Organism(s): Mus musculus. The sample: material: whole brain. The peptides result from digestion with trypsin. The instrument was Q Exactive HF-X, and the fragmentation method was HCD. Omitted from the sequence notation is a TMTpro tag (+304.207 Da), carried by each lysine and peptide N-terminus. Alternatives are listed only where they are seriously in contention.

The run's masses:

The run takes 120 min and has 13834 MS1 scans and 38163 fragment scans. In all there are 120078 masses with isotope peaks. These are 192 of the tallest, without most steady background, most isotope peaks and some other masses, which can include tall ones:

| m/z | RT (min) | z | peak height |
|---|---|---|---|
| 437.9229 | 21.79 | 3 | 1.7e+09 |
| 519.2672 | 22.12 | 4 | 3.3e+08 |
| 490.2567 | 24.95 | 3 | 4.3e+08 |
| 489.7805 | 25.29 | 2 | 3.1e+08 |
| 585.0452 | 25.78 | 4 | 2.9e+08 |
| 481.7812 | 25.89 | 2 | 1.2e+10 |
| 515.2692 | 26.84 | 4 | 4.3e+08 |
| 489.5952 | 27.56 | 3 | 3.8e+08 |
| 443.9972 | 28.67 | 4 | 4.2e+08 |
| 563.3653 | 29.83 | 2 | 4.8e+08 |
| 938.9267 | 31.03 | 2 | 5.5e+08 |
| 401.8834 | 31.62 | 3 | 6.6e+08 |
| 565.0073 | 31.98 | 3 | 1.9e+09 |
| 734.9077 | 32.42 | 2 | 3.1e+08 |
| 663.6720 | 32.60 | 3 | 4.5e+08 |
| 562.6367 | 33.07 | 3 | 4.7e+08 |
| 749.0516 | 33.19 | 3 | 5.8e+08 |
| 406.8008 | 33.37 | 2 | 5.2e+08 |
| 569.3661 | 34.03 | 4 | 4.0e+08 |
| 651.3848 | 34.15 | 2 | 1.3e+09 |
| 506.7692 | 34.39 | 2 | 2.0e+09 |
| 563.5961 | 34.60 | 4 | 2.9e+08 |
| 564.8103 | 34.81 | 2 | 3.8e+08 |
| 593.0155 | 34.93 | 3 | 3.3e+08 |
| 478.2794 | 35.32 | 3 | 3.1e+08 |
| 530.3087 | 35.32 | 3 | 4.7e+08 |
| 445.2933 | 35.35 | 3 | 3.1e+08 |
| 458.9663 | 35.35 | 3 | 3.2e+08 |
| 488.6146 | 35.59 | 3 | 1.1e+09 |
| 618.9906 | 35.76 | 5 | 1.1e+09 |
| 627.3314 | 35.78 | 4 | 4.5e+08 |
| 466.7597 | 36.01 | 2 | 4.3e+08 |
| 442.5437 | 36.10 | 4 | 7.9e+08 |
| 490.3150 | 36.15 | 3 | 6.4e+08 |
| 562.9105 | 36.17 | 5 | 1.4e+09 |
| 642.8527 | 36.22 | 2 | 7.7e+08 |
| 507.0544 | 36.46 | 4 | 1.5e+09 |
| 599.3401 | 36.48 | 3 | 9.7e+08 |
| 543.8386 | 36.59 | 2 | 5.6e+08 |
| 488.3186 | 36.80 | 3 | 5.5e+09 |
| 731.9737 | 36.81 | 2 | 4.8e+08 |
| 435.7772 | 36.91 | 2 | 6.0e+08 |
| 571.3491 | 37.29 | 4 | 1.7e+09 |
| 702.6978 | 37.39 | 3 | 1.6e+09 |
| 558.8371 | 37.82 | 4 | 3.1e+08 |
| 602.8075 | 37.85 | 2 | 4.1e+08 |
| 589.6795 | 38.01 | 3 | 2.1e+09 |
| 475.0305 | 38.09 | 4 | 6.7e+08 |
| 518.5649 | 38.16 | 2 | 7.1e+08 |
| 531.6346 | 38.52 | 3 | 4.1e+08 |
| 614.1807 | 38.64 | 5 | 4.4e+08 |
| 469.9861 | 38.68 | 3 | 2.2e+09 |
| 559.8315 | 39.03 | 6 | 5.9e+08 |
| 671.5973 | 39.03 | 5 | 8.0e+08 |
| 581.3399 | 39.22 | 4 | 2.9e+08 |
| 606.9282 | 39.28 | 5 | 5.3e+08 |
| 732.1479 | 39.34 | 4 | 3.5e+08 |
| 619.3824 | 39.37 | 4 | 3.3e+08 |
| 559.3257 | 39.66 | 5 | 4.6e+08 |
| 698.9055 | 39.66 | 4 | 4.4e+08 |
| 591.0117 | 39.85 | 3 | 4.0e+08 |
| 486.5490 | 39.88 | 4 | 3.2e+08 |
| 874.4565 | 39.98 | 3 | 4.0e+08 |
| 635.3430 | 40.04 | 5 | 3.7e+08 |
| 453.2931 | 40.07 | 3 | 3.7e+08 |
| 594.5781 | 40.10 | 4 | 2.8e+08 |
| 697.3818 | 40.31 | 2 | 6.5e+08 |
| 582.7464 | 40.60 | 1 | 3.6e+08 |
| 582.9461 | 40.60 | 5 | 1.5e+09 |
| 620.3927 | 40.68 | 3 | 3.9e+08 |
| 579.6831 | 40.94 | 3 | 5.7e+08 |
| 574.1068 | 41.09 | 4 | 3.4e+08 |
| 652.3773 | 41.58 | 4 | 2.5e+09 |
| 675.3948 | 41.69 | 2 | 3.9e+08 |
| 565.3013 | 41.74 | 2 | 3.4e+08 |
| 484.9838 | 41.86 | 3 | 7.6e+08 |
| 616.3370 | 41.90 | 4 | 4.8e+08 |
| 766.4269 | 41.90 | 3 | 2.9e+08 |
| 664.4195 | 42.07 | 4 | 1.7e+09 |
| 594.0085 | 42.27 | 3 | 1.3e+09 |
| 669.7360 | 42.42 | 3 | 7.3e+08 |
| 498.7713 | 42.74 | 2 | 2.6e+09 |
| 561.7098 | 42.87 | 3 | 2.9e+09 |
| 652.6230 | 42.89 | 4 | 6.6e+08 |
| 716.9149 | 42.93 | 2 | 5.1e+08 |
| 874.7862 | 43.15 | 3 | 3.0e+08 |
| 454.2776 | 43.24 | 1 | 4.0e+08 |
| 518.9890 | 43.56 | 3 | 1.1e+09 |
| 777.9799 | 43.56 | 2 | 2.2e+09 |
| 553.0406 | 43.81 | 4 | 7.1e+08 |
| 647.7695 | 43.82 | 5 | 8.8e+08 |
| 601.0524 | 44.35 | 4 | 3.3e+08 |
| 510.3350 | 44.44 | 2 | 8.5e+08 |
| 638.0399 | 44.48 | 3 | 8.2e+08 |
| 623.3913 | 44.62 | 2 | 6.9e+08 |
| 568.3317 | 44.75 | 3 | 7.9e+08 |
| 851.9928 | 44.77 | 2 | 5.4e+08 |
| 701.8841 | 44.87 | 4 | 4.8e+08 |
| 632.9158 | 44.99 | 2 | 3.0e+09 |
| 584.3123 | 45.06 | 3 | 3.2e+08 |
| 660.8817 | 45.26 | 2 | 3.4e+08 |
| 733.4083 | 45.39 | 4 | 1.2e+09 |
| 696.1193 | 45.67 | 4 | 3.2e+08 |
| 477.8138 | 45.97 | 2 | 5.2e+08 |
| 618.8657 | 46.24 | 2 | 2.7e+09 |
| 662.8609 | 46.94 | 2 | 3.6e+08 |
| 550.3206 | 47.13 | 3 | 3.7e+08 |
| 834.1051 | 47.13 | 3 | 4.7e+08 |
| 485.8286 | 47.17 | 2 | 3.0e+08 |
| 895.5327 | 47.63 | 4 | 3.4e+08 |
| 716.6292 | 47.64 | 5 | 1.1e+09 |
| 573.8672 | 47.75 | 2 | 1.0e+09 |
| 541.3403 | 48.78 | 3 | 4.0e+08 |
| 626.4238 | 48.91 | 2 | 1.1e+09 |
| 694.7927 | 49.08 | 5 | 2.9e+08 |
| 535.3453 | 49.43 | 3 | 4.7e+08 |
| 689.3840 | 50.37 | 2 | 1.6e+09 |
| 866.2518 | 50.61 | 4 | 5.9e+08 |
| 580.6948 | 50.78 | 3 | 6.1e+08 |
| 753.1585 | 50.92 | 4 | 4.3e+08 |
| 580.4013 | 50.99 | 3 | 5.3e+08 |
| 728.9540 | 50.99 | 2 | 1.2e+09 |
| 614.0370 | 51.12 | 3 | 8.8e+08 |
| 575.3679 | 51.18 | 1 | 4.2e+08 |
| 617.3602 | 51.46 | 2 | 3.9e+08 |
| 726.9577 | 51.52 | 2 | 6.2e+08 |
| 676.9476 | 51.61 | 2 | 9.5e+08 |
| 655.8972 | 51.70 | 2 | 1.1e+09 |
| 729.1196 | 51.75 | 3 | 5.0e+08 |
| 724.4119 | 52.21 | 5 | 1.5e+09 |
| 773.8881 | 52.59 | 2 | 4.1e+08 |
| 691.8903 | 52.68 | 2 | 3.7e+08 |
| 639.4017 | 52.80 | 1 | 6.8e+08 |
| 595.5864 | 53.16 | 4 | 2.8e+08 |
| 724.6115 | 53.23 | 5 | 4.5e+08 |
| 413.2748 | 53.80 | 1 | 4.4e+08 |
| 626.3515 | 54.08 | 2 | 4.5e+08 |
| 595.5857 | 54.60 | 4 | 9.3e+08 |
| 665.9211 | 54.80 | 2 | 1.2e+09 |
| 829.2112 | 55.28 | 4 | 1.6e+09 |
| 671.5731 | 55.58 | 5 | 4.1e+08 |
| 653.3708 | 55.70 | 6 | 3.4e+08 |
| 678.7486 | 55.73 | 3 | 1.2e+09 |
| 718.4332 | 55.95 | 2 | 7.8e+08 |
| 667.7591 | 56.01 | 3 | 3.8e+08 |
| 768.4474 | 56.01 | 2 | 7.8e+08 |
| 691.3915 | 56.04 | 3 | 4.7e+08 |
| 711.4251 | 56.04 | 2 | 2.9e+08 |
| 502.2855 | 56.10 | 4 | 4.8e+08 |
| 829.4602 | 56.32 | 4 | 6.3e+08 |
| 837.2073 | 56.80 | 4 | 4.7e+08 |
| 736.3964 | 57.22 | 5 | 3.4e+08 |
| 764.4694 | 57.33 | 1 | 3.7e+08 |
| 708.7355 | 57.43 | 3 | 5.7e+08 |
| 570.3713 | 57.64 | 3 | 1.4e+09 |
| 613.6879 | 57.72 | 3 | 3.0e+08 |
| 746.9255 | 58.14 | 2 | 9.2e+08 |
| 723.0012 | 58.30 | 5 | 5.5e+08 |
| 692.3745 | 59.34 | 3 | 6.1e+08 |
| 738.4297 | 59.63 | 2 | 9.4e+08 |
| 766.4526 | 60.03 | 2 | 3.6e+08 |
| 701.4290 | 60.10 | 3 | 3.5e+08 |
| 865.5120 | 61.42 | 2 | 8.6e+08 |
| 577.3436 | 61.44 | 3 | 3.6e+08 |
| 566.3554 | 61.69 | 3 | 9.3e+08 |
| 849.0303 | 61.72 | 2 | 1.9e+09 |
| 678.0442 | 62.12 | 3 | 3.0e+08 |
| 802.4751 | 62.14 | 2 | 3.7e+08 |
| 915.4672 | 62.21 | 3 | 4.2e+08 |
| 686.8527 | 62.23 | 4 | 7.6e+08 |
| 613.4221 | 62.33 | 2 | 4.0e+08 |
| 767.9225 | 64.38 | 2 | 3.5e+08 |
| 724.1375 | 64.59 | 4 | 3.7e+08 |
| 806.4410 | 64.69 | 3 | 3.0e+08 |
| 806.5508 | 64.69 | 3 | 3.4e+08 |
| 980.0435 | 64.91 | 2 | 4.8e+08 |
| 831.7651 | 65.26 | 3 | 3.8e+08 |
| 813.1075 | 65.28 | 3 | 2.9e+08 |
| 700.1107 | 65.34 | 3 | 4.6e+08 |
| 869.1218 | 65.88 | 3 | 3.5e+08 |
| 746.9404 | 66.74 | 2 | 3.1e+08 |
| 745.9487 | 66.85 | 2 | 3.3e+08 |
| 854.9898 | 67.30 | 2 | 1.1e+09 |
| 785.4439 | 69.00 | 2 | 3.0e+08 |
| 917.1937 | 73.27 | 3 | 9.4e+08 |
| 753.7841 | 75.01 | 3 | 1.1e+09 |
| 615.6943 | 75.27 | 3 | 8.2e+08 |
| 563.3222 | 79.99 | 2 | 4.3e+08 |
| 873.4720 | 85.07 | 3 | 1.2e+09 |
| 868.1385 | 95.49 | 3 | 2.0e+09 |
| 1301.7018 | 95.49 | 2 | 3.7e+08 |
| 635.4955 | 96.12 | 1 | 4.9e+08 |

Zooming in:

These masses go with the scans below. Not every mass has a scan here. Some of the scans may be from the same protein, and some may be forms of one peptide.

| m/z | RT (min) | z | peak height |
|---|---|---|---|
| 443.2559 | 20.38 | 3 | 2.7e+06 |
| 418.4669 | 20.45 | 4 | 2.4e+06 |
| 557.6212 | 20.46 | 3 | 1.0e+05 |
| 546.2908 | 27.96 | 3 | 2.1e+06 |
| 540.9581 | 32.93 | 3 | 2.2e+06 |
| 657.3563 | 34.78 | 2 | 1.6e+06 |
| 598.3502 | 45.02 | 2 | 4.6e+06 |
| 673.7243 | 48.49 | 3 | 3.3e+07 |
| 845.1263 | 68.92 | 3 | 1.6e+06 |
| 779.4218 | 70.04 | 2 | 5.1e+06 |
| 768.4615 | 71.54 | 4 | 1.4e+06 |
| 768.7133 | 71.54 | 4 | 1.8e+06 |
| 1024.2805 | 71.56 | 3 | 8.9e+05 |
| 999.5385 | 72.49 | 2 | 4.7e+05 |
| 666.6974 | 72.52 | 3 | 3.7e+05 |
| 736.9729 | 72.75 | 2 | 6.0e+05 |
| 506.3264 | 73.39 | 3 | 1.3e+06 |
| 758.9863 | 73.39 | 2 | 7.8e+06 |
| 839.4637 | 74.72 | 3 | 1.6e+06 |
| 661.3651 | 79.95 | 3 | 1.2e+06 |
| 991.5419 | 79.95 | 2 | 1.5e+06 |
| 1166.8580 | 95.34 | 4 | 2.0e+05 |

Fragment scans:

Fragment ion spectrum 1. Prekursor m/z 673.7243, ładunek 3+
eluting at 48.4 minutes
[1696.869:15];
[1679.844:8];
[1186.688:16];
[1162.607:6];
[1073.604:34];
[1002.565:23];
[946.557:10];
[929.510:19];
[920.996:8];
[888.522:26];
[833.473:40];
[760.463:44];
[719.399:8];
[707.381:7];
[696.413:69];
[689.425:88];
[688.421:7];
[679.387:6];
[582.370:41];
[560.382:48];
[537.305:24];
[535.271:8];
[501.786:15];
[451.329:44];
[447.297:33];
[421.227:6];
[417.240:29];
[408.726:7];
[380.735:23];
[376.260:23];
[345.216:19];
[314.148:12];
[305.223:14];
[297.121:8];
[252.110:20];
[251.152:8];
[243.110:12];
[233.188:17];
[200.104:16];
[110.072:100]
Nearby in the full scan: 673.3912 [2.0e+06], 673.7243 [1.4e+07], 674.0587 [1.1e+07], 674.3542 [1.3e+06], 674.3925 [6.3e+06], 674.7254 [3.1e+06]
Peptide matches:
#1 AALEAQNALHNMK: 0.99
Matched peaks:
[1696.869:15] = unassigned;
[1679.844:8] = unassigned;
[1186.688:16] = b9+;
[1162.607:6] = unassigned;
[1073.604:34] = b8+;
[1002.565:23] = b7+;
[946.557:10] = y5+;
[929.510:19] = unassigned;
[920.996:8] = unassigned;
[888.522:26] = b6+;
[833.473:40] = y4+;
[760.463:44] = b5+;
[719.399:8] = b11++;
[707.381:7] = unassigned;
[696.413:69] = y3+;
[689.425:88] = b4+;
[688.421:7] = unassigned;
[679.387:6] = y3-NH3+;
[582.370:41] = y2+;
[560.382:48] = b3+;
[537.305:24] = unassigned;
[535.271:8] = unassigned;
[501.786:15] = unassigned;
[451.329:44] = y1+;
[447.297:33] = b2+;
[421.227:6] = unassigned;
[417.240:29] = y4++;
[408.726:7] = y4-NH3++;
[380.735:23] = unassigned;
[376.260:23] = b1+;
[345.216:19] = unassigned;
[314.148:12] = int AQN;
[305.223:14] = unassigned;
[297.121:8] = unassigned;
[252.110:20] = int HN;
[251.152:8] = int LH;
[243.110:12] = int QN;
[233.188:17] = unassigned;
[200.104:16] = int AQ;
[110.072:100] = immonium H

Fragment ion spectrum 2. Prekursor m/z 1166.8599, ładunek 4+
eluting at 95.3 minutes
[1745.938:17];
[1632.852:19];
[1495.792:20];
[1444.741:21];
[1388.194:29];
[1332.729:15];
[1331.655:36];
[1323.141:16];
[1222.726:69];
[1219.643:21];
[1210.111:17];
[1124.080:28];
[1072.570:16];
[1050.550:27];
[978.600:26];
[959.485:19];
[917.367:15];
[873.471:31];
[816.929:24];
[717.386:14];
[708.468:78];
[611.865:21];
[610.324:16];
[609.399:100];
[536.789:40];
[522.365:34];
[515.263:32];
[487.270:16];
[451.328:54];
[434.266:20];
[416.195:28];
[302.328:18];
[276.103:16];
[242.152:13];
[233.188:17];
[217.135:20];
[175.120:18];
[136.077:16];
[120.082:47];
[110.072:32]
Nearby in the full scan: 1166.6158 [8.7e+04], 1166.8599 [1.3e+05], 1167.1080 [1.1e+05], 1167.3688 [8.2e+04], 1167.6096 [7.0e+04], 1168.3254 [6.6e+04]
Peptide matches:
#1 EGPEGANLFIYHLPQEFGDQDLLQMFM(ox)PFGNVVSAK at M+1: 0.50
#2 EGPEGANLFIYHLPQEFGDQDLLQM(ox)FMPFGNVVSAK at M+1: 0.45
Matched peaks for the leading candidate:
[1745.938:17] = b13+;
[1632.852:19] = b12+;
[1495.792:20] = b11+;
[1444.741:21] = b23++;
[1388.194:29] = b22++;
[1332.729:15] = b10+;
[1331.655:36] = b21++;
[1323.141:16] = b21-NH3++;
[1222.726:69] = y9+;
[1219.643:21] = b9+;
[1210.111:17] = b19++;
[1124.080:28] = b17++;
[1072.570:16] = b8+;
[1050.550:27] = b16++;
[978.600:26] = y7+;
[959.485:19] = b7+;
[917.367:15] = unassigned;
[873.471:31] = b13++;
[816.929:24] = b12++;
[717.386:14] = b4+;
[708.468:78] = y4+;
[611.865:21] = y9++;
[610.324:16] = unassigned;
[609.399:100] = y3+;
[536.789:40] = unassigned;
[522.365:34] = y2+;
[515.263:32] = int PFGNV;
[487.270:16] = unassigned;
[451.328:54] = y1+;
[434.266:20] = b1+;
[416.195:28] = int PFGN;
[302.328:18] = unassigned;
[276.103:16] = unassigned;
[242.152:13] = int LQ;
[233.188:17] = unassigned;
[217.135:20] = unassigned;
[175.120:18] = unassigned;
[136.077:16] = immonium Y;
[120.082:47] = immonium F;
[110.072:32] = immonium H

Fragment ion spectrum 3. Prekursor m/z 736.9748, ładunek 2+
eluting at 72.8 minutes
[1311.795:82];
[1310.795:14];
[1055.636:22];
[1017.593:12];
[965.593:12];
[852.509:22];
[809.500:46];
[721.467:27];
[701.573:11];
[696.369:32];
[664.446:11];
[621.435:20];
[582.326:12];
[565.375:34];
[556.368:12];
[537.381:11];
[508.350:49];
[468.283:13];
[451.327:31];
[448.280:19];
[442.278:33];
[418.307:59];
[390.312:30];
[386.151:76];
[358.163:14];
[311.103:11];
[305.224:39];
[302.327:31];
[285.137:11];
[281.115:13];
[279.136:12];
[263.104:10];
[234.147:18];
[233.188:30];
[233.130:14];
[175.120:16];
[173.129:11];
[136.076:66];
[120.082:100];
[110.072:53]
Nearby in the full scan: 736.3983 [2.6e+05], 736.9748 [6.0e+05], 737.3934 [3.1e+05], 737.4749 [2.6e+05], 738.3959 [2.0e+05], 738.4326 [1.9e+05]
Peptide matches:
#1 LFVGMLGK: 0.99
Matched peaks:
[1311.795:82] = unassigned;
[1310.795:14] = unassigned;
[1055.636:22] = y7+;
[1017.593:12] = unassigned;
[965.593:12] = b6+;
[852.509:22] = b5+;
[809.500:46] = y5+;
[721.467:27] = b4+;
[701.573:11] = unassigned;
[696.369:32] = unassigned;
[664.446:11] = b3+;
[621.435:20] = y3+;
[582.326:12] = unassigned;
[565.375:34] = b2+;
[556.368:12] = unassigned;
[537.381:11] = a2+;
[508.350:49] = y2+;
[468.283:13] = unassigned;
[451.327:31] = y1+;
[448.280:19] = unassigned;
[442.278:33] = unassigned;
[418.307:59] = b1+;
[390.312:30] = a1+;
[386.151:76] = unassigned;
[358.163:14] = unassigned;
[311.103:11] = unassigned;
[305.224:39] = unassigned;
[302.327:31] = unassigned;
[285.137:11] = unassigned;
[281.115:13] = unassigned;
[279.136:12] = unassigned;
[263.104:10] = unassigned;
[234.147:18] = unassigned;
[233.188:30] = unassigned;
[233.130:14] = unassigned;
[175.120:16] = unassigned;
[173.129:11] = unassigned;
[136.076:66] = unassigned;
[120.082:100] = immonium F;
[110.072:53] = unassigned

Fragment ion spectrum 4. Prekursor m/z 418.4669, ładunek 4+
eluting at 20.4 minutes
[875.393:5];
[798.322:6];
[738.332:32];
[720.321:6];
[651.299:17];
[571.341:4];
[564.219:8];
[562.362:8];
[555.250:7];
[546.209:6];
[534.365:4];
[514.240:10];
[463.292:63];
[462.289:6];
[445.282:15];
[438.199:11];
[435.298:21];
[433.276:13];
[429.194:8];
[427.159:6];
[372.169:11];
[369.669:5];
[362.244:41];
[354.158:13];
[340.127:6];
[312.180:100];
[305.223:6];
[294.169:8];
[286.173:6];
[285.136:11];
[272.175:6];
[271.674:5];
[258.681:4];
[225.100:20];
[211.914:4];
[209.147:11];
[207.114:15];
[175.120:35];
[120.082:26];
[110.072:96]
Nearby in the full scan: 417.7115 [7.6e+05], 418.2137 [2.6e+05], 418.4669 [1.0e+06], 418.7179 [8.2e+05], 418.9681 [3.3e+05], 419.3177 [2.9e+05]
Peptide matches:
#1 GTVSFHSHSDHR: 0.99
Matched peaks:
[875.393:5] = y7+;
[798.322:6] = unassigned;
[738.332:32] = y6+;
[720.321:6] = y6-H2O+;
[651.299:17] = y5+;
[571.341:4] = unassigned;
[564.219:8] = unassigned;
[562.362:8] = unassigned;
[555.250:7] = y9++;
[546.209:6] = unassigned;
[534.365:4] = a3+;
[514.240:10] = y4+;
[463.292:63] = unassigned;
[462.289:6] = unassigned;
[445.282:15] = unassigned;
[438.199:11] = y7++;
[435.298:21] = unassigned;
[433.276:13] = unassigned;
[429.194:8] = y7-H2O++;
[427.159:6] = int SHSD;
[372.169:11] = int SFH;
[369.669:5] = y6++;
[362.244:41] = unassigned;
[354.158:13] = int SFH-H2O;
[340.127:6] = int HSD;
[312.180:100] = y2+;
[305.223:6] = unassigned;
[294.169:8] = y2-H2O+;
[286.173:6] = unassigned;
[285.136:11] = int FH;
[272.175:6] = unassigned;
[271.674:5] = unassigned;
[258.681:4] = unassigned;
[225.100:20] = int HS;
[211.914:4] = unassigned;
[209.147:11] = unassigned;
[207.114:15] = unassigned;
[175.120:35] = y1+;
[120.082:26] = immonium F;
[110.072:96] = immonium H

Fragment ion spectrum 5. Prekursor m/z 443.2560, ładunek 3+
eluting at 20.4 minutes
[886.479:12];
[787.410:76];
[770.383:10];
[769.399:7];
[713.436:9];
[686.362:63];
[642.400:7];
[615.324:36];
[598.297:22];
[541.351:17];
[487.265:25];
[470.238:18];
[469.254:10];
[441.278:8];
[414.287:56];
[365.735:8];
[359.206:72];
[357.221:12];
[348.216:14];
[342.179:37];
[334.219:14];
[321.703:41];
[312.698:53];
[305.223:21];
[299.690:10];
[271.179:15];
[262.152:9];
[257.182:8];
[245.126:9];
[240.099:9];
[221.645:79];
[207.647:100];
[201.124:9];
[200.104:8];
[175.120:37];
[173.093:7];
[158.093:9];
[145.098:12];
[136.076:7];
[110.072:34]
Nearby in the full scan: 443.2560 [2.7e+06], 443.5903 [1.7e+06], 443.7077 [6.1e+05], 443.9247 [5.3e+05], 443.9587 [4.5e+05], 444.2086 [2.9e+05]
Peptide matches:
#1 HVTAQQPSR: 0.99
Matched peaks:
[886.479:12] = y8+;
[787.410:76] = y7+;
[770.383:10] = y7-NH3+;
[769.399:7] = y7-H2O+;
[713.436:9] = b4+;
[686.362:63] = y6+;
[642.400:7] = b3+;
[615.324:36] = y5+;
[598.297:22] = y5-NH3+;
[541.351:17] = unassigned;
[487.265:25] = y4+;
[470.238:18] = y4-NH3+;
[469.254:10] = y4-H2O+;
[441.278:8] = unassigned;
[414.287:56] = unassigned;
[365.735:8] = unassigned;
[359.206:72] = y3+;
[357.221:12] = b4++;
[348.216:14] = b4-H2O++;
[342.179:37] = y3-NH3+;
[334.219:14] = unassigned;
[321.703:41] = b3++;
[312.698:53] = b3-H2O++;
[305.223:21] = unassigned;
[299.690:10] = unassigned;
[271.179:15] = b2++;
[262.152:9] = y2+;
[257.182:8] = unassigned;
[245.126:9] = y2-NH3+;
[240.099:9] = unassigned;
[221.645:79] = b1++;
[207.647:100] = unassigned;
[201.124:9] = int VT;
[200.104:8] = int AQ;
[175.120:37] = y1+;
[173.093:7] = int TA;
[158.093:9] = y1-NH3+;
[145.098:12] = int TA-CO;
[136.076:7] = unassigned;
[110.072:34] = immonium H

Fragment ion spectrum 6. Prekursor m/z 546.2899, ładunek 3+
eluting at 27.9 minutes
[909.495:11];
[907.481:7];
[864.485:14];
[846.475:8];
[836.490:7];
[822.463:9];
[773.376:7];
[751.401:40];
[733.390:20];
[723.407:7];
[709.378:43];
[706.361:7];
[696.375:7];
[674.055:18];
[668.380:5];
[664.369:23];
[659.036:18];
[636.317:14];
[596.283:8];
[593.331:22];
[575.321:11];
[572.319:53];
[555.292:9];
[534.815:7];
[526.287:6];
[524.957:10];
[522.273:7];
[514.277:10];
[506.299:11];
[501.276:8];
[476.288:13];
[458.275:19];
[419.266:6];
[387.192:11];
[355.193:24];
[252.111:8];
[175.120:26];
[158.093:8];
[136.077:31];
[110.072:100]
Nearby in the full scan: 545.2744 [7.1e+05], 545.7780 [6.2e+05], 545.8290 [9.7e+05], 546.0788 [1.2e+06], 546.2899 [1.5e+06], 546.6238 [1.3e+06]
Peptide matches:
#1 GGSSASLHNSLM(ox)R: 0.99
Matched peaks:
[909.495:11] = y8-CH4SO+;
[907.481:7] = unassigned;
[864.485:14] = b7+;
[846.475:8] = b7-H2O+;
[836.490:7] = a7+;
[822.463:9] = y7-CH4SO+;
[773.376:7] = y6+;
[751.401:40] = b6+;
[733.390:20] = b6-H2O+;
[723.407:7] = a6+;
[709.378:43] = y6-CH4SO+;
[706.361:7] = unassigned;
[696.375:7] = unassigned;
[674.055:18] = unassigned;
[668.380:5] = unassigned;
[664.369:23] = b5+;
[659.036:18] = unassigned;
[636.317:14] = y5+;
[596.283:8] = unassigned;
[593.331:22] = b4+;
[575.321:11] = b4-H2O+;
[572.319:53] = y5-CH4SO+;
[555.292:9] = unassigned;
[534.815:7] = unassigned;
[526.287:6] = unassigned;
[524.957:10] = precursor-CH4SO+++;
[522.273:7] = y4+;
[514.277:10] = unassigned;
[506.299:11] = b3+;
[501.276:8] = b8++;
[476.288:13] = unassigned;
[458.275:19] = y4-CH4SO+;
[419.266:6] = b2+;
[387.192:11] = y6++;
[355.193:24] = y6-CH4SO++;
[252.111:8] = int HN;
[175.120:26] = y1+;
[158.093:8] = y1-NH3+;
[136.077:31] = unassigned;
[110.072:100] = immonium H

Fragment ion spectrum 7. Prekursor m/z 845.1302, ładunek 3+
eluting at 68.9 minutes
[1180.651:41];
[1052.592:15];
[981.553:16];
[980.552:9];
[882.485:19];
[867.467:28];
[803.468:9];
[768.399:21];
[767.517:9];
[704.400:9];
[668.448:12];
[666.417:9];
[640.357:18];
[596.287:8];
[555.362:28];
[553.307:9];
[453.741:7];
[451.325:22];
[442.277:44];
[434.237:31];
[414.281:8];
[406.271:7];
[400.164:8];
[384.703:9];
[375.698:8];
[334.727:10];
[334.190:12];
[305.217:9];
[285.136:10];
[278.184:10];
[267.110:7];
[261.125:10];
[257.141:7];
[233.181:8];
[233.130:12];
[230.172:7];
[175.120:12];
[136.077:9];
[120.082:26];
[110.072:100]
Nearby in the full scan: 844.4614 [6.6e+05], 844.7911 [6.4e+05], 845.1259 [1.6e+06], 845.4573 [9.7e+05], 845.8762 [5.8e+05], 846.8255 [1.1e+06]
Peptide matches:
#1 TM(ox)TNVLGDSIGAAVIEHLSQR at M+1: 0.99
Matched peaks:
[1180.651:41] = y11+;
[1052.592:15] = y9+;
[981.553:16] = y8+;
[980.552:9] = b6+;
[882.485:19] = y7+;
[867.467:28] = b5+;
[803.468:9] = b5-CH4SO+;
[768.399:21] = b4+;
[767.517:9] = unassigned;
[704.400:9] = unassigned;
[668.448:12] = unassigned;
[666.417:9] = unassigned;
[640.357:18] = y5+;
[596.287:8] = unassigned;
[555.362:28] = unassigned;
[553.307:9] = b2+;
[453.741:7] = unassigned;
[451.325:22] = unassigned;
[442.277:44] = unassigned;
[434.237:31] = unassigned;
[414.281:8] = unassigned;
[406.271:7] = unassigned;
[400.164:8] = unassigned;
[384.703:9] = unassigned;
[375.698:8] = unassigned;
[334.727:10] = unassigned;
[334.190:12] = unassigned;
[305.217:9] = cleaved tag;
[285.136:10] = unassigned;
[278.184:10] = unassigned;
[267.110:7] = int EH;
[261.125:10] = unassigned;
[257.141:7] = unassigned;
[233.181:8] = unassigned;
[233.130:12] = unassigned;
[230.172:7] = unassigned;
[175.120:12] = y1+;
[136.077:9] = unassigned;
[120.082:26] = unassigned;
[110.072:100] = immonium H

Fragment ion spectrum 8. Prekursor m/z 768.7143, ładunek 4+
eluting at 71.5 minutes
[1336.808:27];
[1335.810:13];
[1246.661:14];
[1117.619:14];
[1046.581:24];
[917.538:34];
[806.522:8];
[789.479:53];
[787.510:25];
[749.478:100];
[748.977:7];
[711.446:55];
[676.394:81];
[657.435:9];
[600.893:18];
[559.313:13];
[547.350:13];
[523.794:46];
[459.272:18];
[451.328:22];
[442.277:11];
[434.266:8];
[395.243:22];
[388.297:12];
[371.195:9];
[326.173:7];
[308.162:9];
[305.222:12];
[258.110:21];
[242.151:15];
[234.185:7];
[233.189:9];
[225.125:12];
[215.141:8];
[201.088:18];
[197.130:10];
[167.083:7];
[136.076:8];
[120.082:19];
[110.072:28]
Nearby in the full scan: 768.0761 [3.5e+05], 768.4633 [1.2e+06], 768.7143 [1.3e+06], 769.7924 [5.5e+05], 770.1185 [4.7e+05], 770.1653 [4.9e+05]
Peptide matches:
#1 ELELQEAELTLPSLGKPYK at M+1: 0.99
Matched peaks:
[1336.808:27] = unassigned;
[1335.810:13] = unassigned;
[1246.661:14] = b8+;
[1117.619:14] = b7+;
[1046.581:24] = b6+;
[917.538:34] = b5+;
[806.522:8] = unassigned;
[789.479:53] = b4+;
[787.510:25] = int PSLGK;
[749.478:100] = y8++;
[748.977:7] = unassigned;
[711.446:55] = y3+;
[676.394:81] = b3+;
[657.435:9] = y6++;
[600.893:18] = y5++;
[559.313:13] = unassigned;
[547.350:13] = b2+;
[523.794:46] = unassigned;
[459.272:18] = unassigned;
[451.328:22] = y1+;
[442.277:11] = unassigned;
[434.266:8] = b1+;
[395.243:22] = unassigned;
[388.297:12] = unassigned;
[371.195:9] = int ELQ;
[326.173:7] = unassigned;
[308.162:9] = unassigned;
[305.222:12] = unassigned;
[258.110:21] = int QE;
[242.151:15] = int LQ;
[234.185:7] = unassigned;
[233.189:9] = unassigned;
[225.125:12] = unassigned;
[215.141:8] = int LT;
[201.088:18] = int EA;
[197.130:10] = int LT-H2O;
[167.083:7] = unassigned;
[136.076:8] = immonium Y;
[120.082:19] = unassigned;
[110.072:28] = unassigned

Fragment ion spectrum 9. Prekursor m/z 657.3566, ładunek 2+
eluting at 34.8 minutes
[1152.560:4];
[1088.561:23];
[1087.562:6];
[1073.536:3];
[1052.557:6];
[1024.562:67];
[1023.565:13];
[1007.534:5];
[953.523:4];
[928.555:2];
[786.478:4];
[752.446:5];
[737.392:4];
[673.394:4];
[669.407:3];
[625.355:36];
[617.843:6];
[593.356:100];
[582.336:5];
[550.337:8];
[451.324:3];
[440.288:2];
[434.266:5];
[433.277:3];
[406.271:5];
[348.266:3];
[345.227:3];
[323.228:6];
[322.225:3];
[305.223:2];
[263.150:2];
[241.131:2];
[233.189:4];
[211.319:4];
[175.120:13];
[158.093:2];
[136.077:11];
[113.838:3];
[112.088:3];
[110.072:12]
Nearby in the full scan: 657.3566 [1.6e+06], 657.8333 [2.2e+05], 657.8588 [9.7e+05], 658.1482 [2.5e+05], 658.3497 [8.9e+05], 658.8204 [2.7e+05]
Peptide matches:
#1 EM(ox)GVIAAM(ox)R: 0.90
Matched peaks:
[1152.560:4] = unassigned;
[1088.561:23] = unassigned;
[1087.562:6] = unassigned;
[1073.536:3] = unassigned;
[1052.557:6] = unassigned;
[1024.562:67] = unassigned;
[1023.565:13] = unassigned;
[1007.534:5] = unassigned;
[953.523:4] = unassigned;
[928.555:2] = unassigned;
[786.478:4] = unassigned;
[752.446:5] = unassigned;
[737.392:4] = b4+;
[673.394:4] = unassigned;
[669.407:3] = y7-CH4SO+;
[625.355:36] = unassigned;
[617.843:6] = unassigned;
[593.356:100] = unassigned;
[582.336:5] = unassigned;
[550.337:8] = unassigned;
[451.324:3] = unassigned;
[440.288:2] = unassigned;
[434.266:5] = unassigned;
[433.277:3] = unassigned;
[406.271:5] = unassigned;
[348.266:3] = unassigned;
[345.227:3] = unassigned;
[323.228:6] = unassigned;
[322.225:3] = unassigned;
[305.223:2] = unassigned;
[263.150:2] = unassigned;
[241.131:2] = unassigned;
[233.189:4] = unassigned;
[211.319:4] = unassigned;
[175.120:13] = y1+;
[158.093:2] = y1-NH3+;
[136.077:11] = unassigned;
[113.838:3] = unassigned;
[112.088:3] = immonium R-NH3;
[110.072:12] = unassigned

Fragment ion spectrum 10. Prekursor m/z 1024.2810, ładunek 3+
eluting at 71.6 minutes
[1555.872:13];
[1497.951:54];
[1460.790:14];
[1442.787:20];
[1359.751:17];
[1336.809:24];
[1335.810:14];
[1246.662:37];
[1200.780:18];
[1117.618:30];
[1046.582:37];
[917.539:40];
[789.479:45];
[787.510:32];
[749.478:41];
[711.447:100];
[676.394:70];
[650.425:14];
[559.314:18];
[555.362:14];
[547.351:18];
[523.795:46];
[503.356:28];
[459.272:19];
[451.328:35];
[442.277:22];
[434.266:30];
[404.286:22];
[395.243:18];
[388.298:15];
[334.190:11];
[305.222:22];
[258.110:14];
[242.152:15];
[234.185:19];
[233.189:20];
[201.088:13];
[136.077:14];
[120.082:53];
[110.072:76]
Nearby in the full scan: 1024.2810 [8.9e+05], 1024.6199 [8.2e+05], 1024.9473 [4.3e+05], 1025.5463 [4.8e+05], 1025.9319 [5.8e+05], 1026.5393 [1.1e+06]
Peptide matches:
#1 ELELQEAELTLPSLGKPYK: 0.99
Matched peaks:
[1555.872:13] = b11-H2O+;
[1497.951:54] = y8+;
[1460.790:14] = b10+;
[1442.787:20] = b10-H2O+;
[1359.751:17] = b9+;
[1336.809:24] = unassigned;
[1335.810:14] = unassigned;
[1246.662:37] = b8+;
[1200.780:18] = y5+;
[1117.618:30] = b7+;
[1046.582:37] = b6+;
[917.539:40] = b5+;
[789.479:45] = b4+;
[787.510:32] = int PSLGK;
[749.478:41] = y8++;
[711.447:100] = y3+;
[676.394:70] = b3+;
[650.425:14] = unassigned;
[559.314:18] = unassigned;
[555.362:14] = unassigned;
[547.351:18] = b2+;
[523.795:46] = unassigned;
[503.356:28] = unassigned;
[459.272:19] = unassigned;
[451.328:35] = y1+;
[442.277:22] = unassigned;
[434.266:30] = b1+;
[404.286:22] = unassigned;
[395.243:18] = unassigned;
[388.298:15] = unassigned;
[334.190:11] = unassigned;
[305.222:22] = unassigned;
[258.110:14] = int QE;
[242.152:15] = int LQ;
[234.185:19] = unassigned;
[233.189:20] = unassigned;
[201.088:13] = int EA;
[136.077:14] = immonium Y;
[120.082:53] = unassigned;
[110.072:76] = unassigned

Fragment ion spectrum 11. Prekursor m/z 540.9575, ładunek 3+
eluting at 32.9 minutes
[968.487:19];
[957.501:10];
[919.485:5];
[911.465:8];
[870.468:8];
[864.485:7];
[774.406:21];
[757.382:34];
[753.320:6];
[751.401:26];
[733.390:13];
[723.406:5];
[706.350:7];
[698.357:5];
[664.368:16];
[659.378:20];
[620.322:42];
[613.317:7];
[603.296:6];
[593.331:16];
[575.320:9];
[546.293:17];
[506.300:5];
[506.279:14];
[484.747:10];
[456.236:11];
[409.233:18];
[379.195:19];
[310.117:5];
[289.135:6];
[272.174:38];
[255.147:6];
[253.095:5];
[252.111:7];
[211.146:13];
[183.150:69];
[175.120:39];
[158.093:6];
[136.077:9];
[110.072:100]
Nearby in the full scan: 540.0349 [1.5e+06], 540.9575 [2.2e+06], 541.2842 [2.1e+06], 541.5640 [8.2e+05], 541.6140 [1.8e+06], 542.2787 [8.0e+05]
Relative to scan 6, the neutral mass is about 16.00 Da lighter. Shared peaks include scan 6's b4+, b5+, b6+, b7+ and y1+. Moved by the same mass, divided by the ion's charge: that scan's y4+ to 506.279, y5+ to 620.322, y6+ to 757.382, y6++ to 379.195.
Peptide matches:
#1 GGSSASLHNSLMR: 0.99
Matched peaks:
[968.487:19] = unassigned;
[957.501:10] = y8+;
[919.485:5] = unassigned;
[911.465:8] = unassigned;
[870.468:8] = y7+;
[864.485:7] = b7+;
[774.406:21] = unassigned;
[757.382:34] = y6+;
[753.320:6] = unassigned;
[751.401:26] = b6+;
[733.390:13] = b6-H2O+;
[723.406:5] = unassigned;
[706.350:7] = unassigned;
[698.357:5] = unassigned;
[664.368:16] = b5+;
[659.378:20] = unassigned;
[620.322:42] = y5+;
[613.317:7] = unassigned;
[603.296:6] = y5-NH3+;
[593.331:16] = b4+;
[575.320:9] = b4-H2O+;
[546.293:17] = unassigned;
[506.300:5] = unassigned;
[506.279:14] = y4+;
[484.747:10] = unassigned;
[456.236:11] = unassigned;
[409.233:18] = unassigned;
[379.195:19] = y6++;
[310.117:5] = unassigned;
[289.135:6] = y2-NH3+;
[272.174:38] = unassigned;
[255.147:6] = unassigned;
[253.095:5] = unassigned;
[252.111:7] = int HN;
[211.146:13] = unassigned;
[183.150:69] = unassigned;
[175.120:39] = y1+;
[158.093:6] = y1-NH3+;
[136.077:9] = unassigned;
[110.072:100] = immonium H

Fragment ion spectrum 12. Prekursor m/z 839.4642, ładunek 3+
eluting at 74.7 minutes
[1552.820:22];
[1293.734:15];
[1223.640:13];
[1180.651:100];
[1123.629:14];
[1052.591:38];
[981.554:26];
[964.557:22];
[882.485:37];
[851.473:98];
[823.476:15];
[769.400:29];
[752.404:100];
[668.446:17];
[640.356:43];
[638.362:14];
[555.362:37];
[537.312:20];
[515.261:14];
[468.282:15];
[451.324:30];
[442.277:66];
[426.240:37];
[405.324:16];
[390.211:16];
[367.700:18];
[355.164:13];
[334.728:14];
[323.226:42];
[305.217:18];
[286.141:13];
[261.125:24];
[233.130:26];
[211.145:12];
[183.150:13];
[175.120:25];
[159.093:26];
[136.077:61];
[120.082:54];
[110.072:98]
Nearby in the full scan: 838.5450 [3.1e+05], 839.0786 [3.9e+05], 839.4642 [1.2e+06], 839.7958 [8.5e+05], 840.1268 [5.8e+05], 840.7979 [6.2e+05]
Peptide matches:
#1 TMTNVLGDSIGAAVIEHLSQR: 0.99
Matched peaks:
[1552.820:22] = y15+;
[1293.734:15] = y12+;
[1223.640:13] = b9+;
[1180.651:100] = y11+;
[1123.629:14] = y10+;
[1052.591:38] = y9+;
[981.554:26] = y8+;
[964.557:22] = b6+;
[882.485:37] = y7+;
[851.473:98] = b5+;
[823.476:15] = a5+;
[769.400:29] = y6+;
[752.404:100] = b4+;
[668.446:17] = unassigned;
[640.356:43] = y5+;
[638.362:14] = unassigned;
[555.362:37] = unassigned;
[537.312:20] = b2+;
[515.261:14] = unassigned;
[468.282:15] = unassigned;
[451.324:30] = unassigned;
[442.277:66] = unassigned;
[426.240:37] = unassigned;
[405.324:16] = unassigned;
[390.211:16] = y3+;
[367.700:18] = unassigned;
[355.164:13] = unassigned;
[334.728:14] = unassigned;
[323.226:42] = unassigned;
[305.217:18] = cleaved tag;
[286.141:13] = int LGD;
[261.125:24] = unassigned;
[233.130:26] = unassigned;
[211.145:12] = unassigned;
[183.150:13] = unassigned;
[175.120:25] = y1+;
[159.093:26] = unassigned;
[136.077:61] = unassigned;
[120.082:54] = unassigned;
[110.072:98] = immonium H

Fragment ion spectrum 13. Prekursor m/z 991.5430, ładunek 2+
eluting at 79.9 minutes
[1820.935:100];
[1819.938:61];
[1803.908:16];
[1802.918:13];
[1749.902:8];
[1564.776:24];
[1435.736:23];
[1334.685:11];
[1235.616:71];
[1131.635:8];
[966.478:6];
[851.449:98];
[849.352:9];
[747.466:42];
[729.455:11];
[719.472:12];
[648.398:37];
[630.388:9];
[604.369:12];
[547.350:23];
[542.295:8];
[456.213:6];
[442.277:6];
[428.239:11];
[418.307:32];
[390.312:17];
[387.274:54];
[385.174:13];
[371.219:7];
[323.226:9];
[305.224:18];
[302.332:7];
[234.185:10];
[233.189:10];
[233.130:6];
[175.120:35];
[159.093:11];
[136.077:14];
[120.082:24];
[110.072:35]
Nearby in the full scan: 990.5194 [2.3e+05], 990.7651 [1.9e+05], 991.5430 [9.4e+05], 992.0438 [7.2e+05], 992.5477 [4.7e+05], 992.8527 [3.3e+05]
Peptide matches:
#1 IETVPTADAFMDLVR: 0.99
Matched peaks:
[1820.935:100] = unassigned;
[1819.938:61] = unassigned;
[1803.908:16] = unassigned;
[1802.918:13] = unassigned;
[1749.902:8] = unassigned;
[1564.776:24] = y14+;
[1435.736:23] = y13+;
[1334.685:11] = y12+;
[1235.616:71] = y11+;
[1131.635:8] = b8+;
[966.478:6] = y8+;
[851.449:98] = y7+;
[849.352:9] = unassigned;
[747.466:42] = b4+;
[729.455:11] = b4-H2O+;
[719.472:12] = a4+;
[648.398:37] = b3+;
[630.388:9] = b3-H2O+;
[604.369:12] = unassigned;
[547.350:23] = b2+;
[542.295:8] = unassigned;
[456.213:6] = int PTADA;
[442.277:6] = unassigned;
[428.239:11] = unassigned;
[418.307:32] = unassigned;
[390.312:17] = unassigned;
[387.274:54] = y3+;
[385.174:13] = int PTAD;
[371.219:7] = unassigned;
[323.226:9] = unassigned;
[305.224:18] = unassigned;
[302.332:7] = unassigned;
[234.185:10] = unassigned;
[233.189:10] = unassigned;
[233.130:6] = unassigned;
[175.120:35] = y1+;
[159.093:11] = unassigned;
[136.077:14] = unassigned;
[120.082:24] = immonium F;
[110.072:35] = unassigned

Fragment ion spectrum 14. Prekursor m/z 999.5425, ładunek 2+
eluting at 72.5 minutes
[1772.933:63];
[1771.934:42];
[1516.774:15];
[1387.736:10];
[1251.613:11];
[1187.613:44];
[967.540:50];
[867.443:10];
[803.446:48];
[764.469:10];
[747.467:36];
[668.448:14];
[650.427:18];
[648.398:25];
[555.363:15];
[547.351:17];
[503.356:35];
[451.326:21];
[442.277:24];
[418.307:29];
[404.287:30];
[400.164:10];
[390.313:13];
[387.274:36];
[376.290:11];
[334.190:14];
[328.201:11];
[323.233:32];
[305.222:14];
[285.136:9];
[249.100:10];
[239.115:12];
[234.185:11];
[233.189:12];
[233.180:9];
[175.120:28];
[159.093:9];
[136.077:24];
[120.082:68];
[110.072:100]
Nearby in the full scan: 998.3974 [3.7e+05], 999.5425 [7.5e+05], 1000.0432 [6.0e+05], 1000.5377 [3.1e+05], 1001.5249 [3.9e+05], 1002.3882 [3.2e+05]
Against scan 13, this peptide measures about 16.00 Da heavier. Recurring here: that scan's b2+, b3+, b4+, y1+ and y3+. Shifted by that mass: that scan's y7+ to 867.443, y11+ to 1251.613.
Peptide matches:
#1 IETVPTADAFM(ox)DLVR: 0.90
Matched peaks:
[1772.933:63] = unassigned;
[1771.934:42] = unassigned;
[1516.774:15] = y14-CH4SO+;
[1387.736:10] = y13-CH4SO+;
[1251.613:11] = y11+;
[1187.613:44] = y11-CH4SO+;
[967.540:50] = precursor-CH4SO++;
[867.443:10] = y7+;
[803.446:48] = y7-CH4SO+;
[764.469:10] = unassigned;
[747.467:36] = b4+;
[668.448:14] = unassigned;
[650.427:18] = unassigned;
[648.398:25] = b3+;
[555.363:15] = unassigned;
[547.351:17] = b2+;
[503.356:35] = unassigned;
[451.326:21] = unassigned;
[442.277:24] = unassigned;
[418.307:29] = b1+;
[404.287:30] = unassigned;
[400.164:10] = unassigned;
[390.313:13] = a1+;
[387.274:36] = y3+;
[376.290:11] = unassigned;
[334.190:14] = unassigned;
[328.201:11] = unassigned;
[323.233:32] = unassigned;
[305.222:14] = unassigned;
[285.136:9] = unassigned;
[249.100:10] = unassigned;
[239.115:12] = unassigned;
[234.185:11] = unassigned;
[233.189:12] = unassigned;
[233.180:9] = unassigned;
[175.120:28] = y1+;
[159.093:9] = unassigned;
[136.077:24] = unassigned;
[120.082:68] = immonium F;
[110.072:100] = unassigned

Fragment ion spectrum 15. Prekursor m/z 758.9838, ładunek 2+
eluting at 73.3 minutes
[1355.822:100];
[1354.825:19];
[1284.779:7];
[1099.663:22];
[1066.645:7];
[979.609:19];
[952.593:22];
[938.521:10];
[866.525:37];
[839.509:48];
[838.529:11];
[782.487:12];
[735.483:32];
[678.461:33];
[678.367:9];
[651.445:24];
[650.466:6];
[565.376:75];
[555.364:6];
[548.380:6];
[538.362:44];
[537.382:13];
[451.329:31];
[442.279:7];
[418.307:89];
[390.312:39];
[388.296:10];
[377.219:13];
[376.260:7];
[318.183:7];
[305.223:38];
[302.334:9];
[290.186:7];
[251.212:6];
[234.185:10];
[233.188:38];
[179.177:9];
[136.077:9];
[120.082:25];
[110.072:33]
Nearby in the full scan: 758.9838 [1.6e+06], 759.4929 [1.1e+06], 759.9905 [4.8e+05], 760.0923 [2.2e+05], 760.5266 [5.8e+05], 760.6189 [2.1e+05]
Peptide matches:
#1 LFIGMISK: 0.99
Matched peaks:
[1355.822:100] = unassigned;
[1354.825:19] = unassigned;
[1284.779:7] = unassigned;
[1099.663:22] = y7+;
[1066.645:7] = b7+;
[979.609:19] = b6+;
[952.593:22] = y6+;
[938.521:10] = unassigned;
[866.525:37] = b5+;
[839.509:48] = y5+;
[838.529:11] = a5+;
[782.487:12] = y4+;
[735.483:32] = b4+;
[678.461:33] = b3+;
[678.367:9] = unassigned;
[651.445:24] = y3+;
[650.466:6] = a3+;
[565.376:75] = b2+;
[555.364:6] = unassigned;
[548.380:6] = unassigned;
[538.362:44] = y2+;
[537.382:13] = a2+;
[451.329:31] = y1+;
[442.279:7] = unassigned;
[418.307:89] = b1+;
[390.312:39] = a1+;
[388.296:10] = unassigned;
[377.219:13] = unassigned;
[376.260:7] = unassigned;
[318.183:7] = int FIG;
[305.223:38] = unassigned;
[302.334:9] = unassigned;
[290.186:7] = unassigned;
[251.212:6] = unassigned;
[234.185:10] = unassigned;
[233.188:38] = unassigned;
[179.177:9] = unassigned;
[136.077:9] = unassigned;
[120.082:25] = immonium F;
[110.072:33] = unassigned

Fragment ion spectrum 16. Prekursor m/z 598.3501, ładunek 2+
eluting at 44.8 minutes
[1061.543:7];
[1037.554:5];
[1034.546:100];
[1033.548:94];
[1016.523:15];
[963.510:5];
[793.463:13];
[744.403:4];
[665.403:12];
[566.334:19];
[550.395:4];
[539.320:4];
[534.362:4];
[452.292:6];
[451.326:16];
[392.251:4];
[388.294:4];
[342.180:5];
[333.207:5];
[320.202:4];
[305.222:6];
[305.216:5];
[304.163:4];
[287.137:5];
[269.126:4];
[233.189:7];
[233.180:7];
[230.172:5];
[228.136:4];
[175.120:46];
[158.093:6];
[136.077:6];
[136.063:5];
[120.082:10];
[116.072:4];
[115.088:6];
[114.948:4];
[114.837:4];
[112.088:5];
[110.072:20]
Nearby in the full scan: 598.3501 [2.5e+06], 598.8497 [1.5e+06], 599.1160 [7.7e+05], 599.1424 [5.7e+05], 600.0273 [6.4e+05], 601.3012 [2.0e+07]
Peptide matches:
#1 FNVQVER: 0.99
Matched peaks:
[1061.543:7] = unassigned;
[1037.554:5] = unassigned;
[1034.546:100] = unassigned;
[1033.548:94] = unassigned;
[1016.523:15] = unassigned;
[963.510:5] = unassigned;
[793.463:13] = b4+;
[744.403:4] = y6+;
[665.403:12] = b3+;
[566.334:19] = b2+;
[550.395:4] = unassigned;
[539.320:4] = unassigned;
[534.362:4] = unassigned;
[452.292:6] = b1+;
[451.326:16] = unassigned;
[392.251:4] = unassigned;
[388.294:4] = unassigned;
[342.180:5] = int NVQ;
[333.207:5] = unassigned;
[320.202:4] = unassigned;
[305.222:6] = unassigned;
[305.216:5] = cleaved tag;
[304.163:4] = y2+;
[287.137:5] = y2-NH3+;
[269.126:4] = unassigned;
[233.189:7] = unassigned;
[233.180:7] = unassigned;
[230.172:5] = unassigned;
[228.136:4] = unassigned;
[175.120:46] = y1+;
[158.093:6] = y1-NH3+;
[136.077:6] = unassigned;
[136.063:5] = unassigned;
[120.082:10] = immonium F;
[116.072:4] = unassigned;
[115.088:6] = unassigned;
[114.948:4] = unassigned;
[114.837:4] = unassigned;
[112.088:5] = immonium R-NH3;
[110.072:20] = unassigned

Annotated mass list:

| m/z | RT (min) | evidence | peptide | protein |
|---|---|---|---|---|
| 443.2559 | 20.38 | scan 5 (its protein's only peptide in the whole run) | HVTAQQPSR | Hnrnpdl (rests on one peptide) |
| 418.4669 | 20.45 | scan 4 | GTVSFHSHSDHR | Csde1 |
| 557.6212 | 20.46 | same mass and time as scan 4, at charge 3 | GTVSFHSHSDHR | Csde1 |
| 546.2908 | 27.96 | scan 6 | GGSSASLHNSLM(ox)R | Slc24a2 (or a close relative) |
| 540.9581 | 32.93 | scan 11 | GGSSASLHNSLMR | Slc24a2 (or a close relative) |
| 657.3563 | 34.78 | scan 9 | EM(ox)GVIAAM(ox)R | Csde1 |
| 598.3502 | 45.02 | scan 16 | FNVQVER | Slc24a2 (or a close relative) |
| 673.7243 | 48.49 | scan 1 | AALEAQNALHNMK | Celf1 |
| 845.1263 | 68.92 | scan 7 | TM(ox)TNVLGDSIGAAVIEHLSQR at M+1 | Slc1a6 |
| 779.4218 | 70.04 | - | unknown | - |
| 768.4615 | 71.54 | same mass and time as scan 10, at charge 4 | ELELQEAELTLPSLGKPYK | Slc1a6 |
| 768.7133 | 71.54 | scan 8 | ELELQEAELTLPSLGKPYK at M+1 | Slc1a6 |
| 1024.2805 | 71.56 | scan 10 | ELELQEAELTLPSLGKPYK | Slc1a6 |
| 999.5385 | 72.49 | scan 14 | IETVPTADAFM(ox)DLVR | Slc1a6 |
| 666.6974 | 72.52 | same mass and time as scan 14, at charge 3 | IETVPTADAFM(ox)DLVR | Slc1a6 |
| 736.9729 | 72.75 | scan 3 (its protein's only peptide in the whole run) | LFVGMLGK | Celf6 (or a close relative) (rests on one peptide) |
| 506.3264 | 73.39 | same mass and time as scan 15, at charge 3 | LFIGMISK | Celf1 |
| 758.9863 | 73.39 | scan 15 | LFIGMISK | Celf1 |
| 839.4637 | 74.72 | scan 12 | TMTNVLGDSIGAAVIEHLSQR | Slc1a6 |
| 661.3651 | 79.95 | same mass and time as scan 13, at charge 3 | IETVPTADAFMDLVR | Slc1a6 |
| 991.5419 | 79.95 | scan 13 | IETVPTADAFMDLVR | Slc1a6 |
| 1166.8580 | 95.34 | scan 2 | EGPEGANLFIYHLPQEFGDQDLLQMFM(ox)PFGNVVSAK at M+1 (site uncertain) | Celf1 |

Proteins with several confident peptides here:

- Scans 1, 2 and 15: 3 peptides of CUGBP Elav-like family member 1 (Celf1, P28659). These scans cover residues 71-83, 110-117 and 396-431 of its 486 residues.
- Scans 4 and 9: 2 peptides of Cold shock domain-containing protein E1 (Csde1, Q91W50). These scans cover residues 349-357 and 416-427 of its 798 residues.
- Scans 6, 11 and 16: 2 peptides of Isoform 2 of Sodium/potassium/calcium exchanger 2 (Slc24a2, Q8BUN9-2). These scans cover residues 283-289 and 394-406 of its 711 residues. Each could also come from a close relative.
- Scans 7, 8, 10, 12, 13 and 14: 3 peptides of Excitatory amino acid transporter 4 (Slc1a6, O35544). These scans cover residues 166-180 and 502-541 of its 561 residues.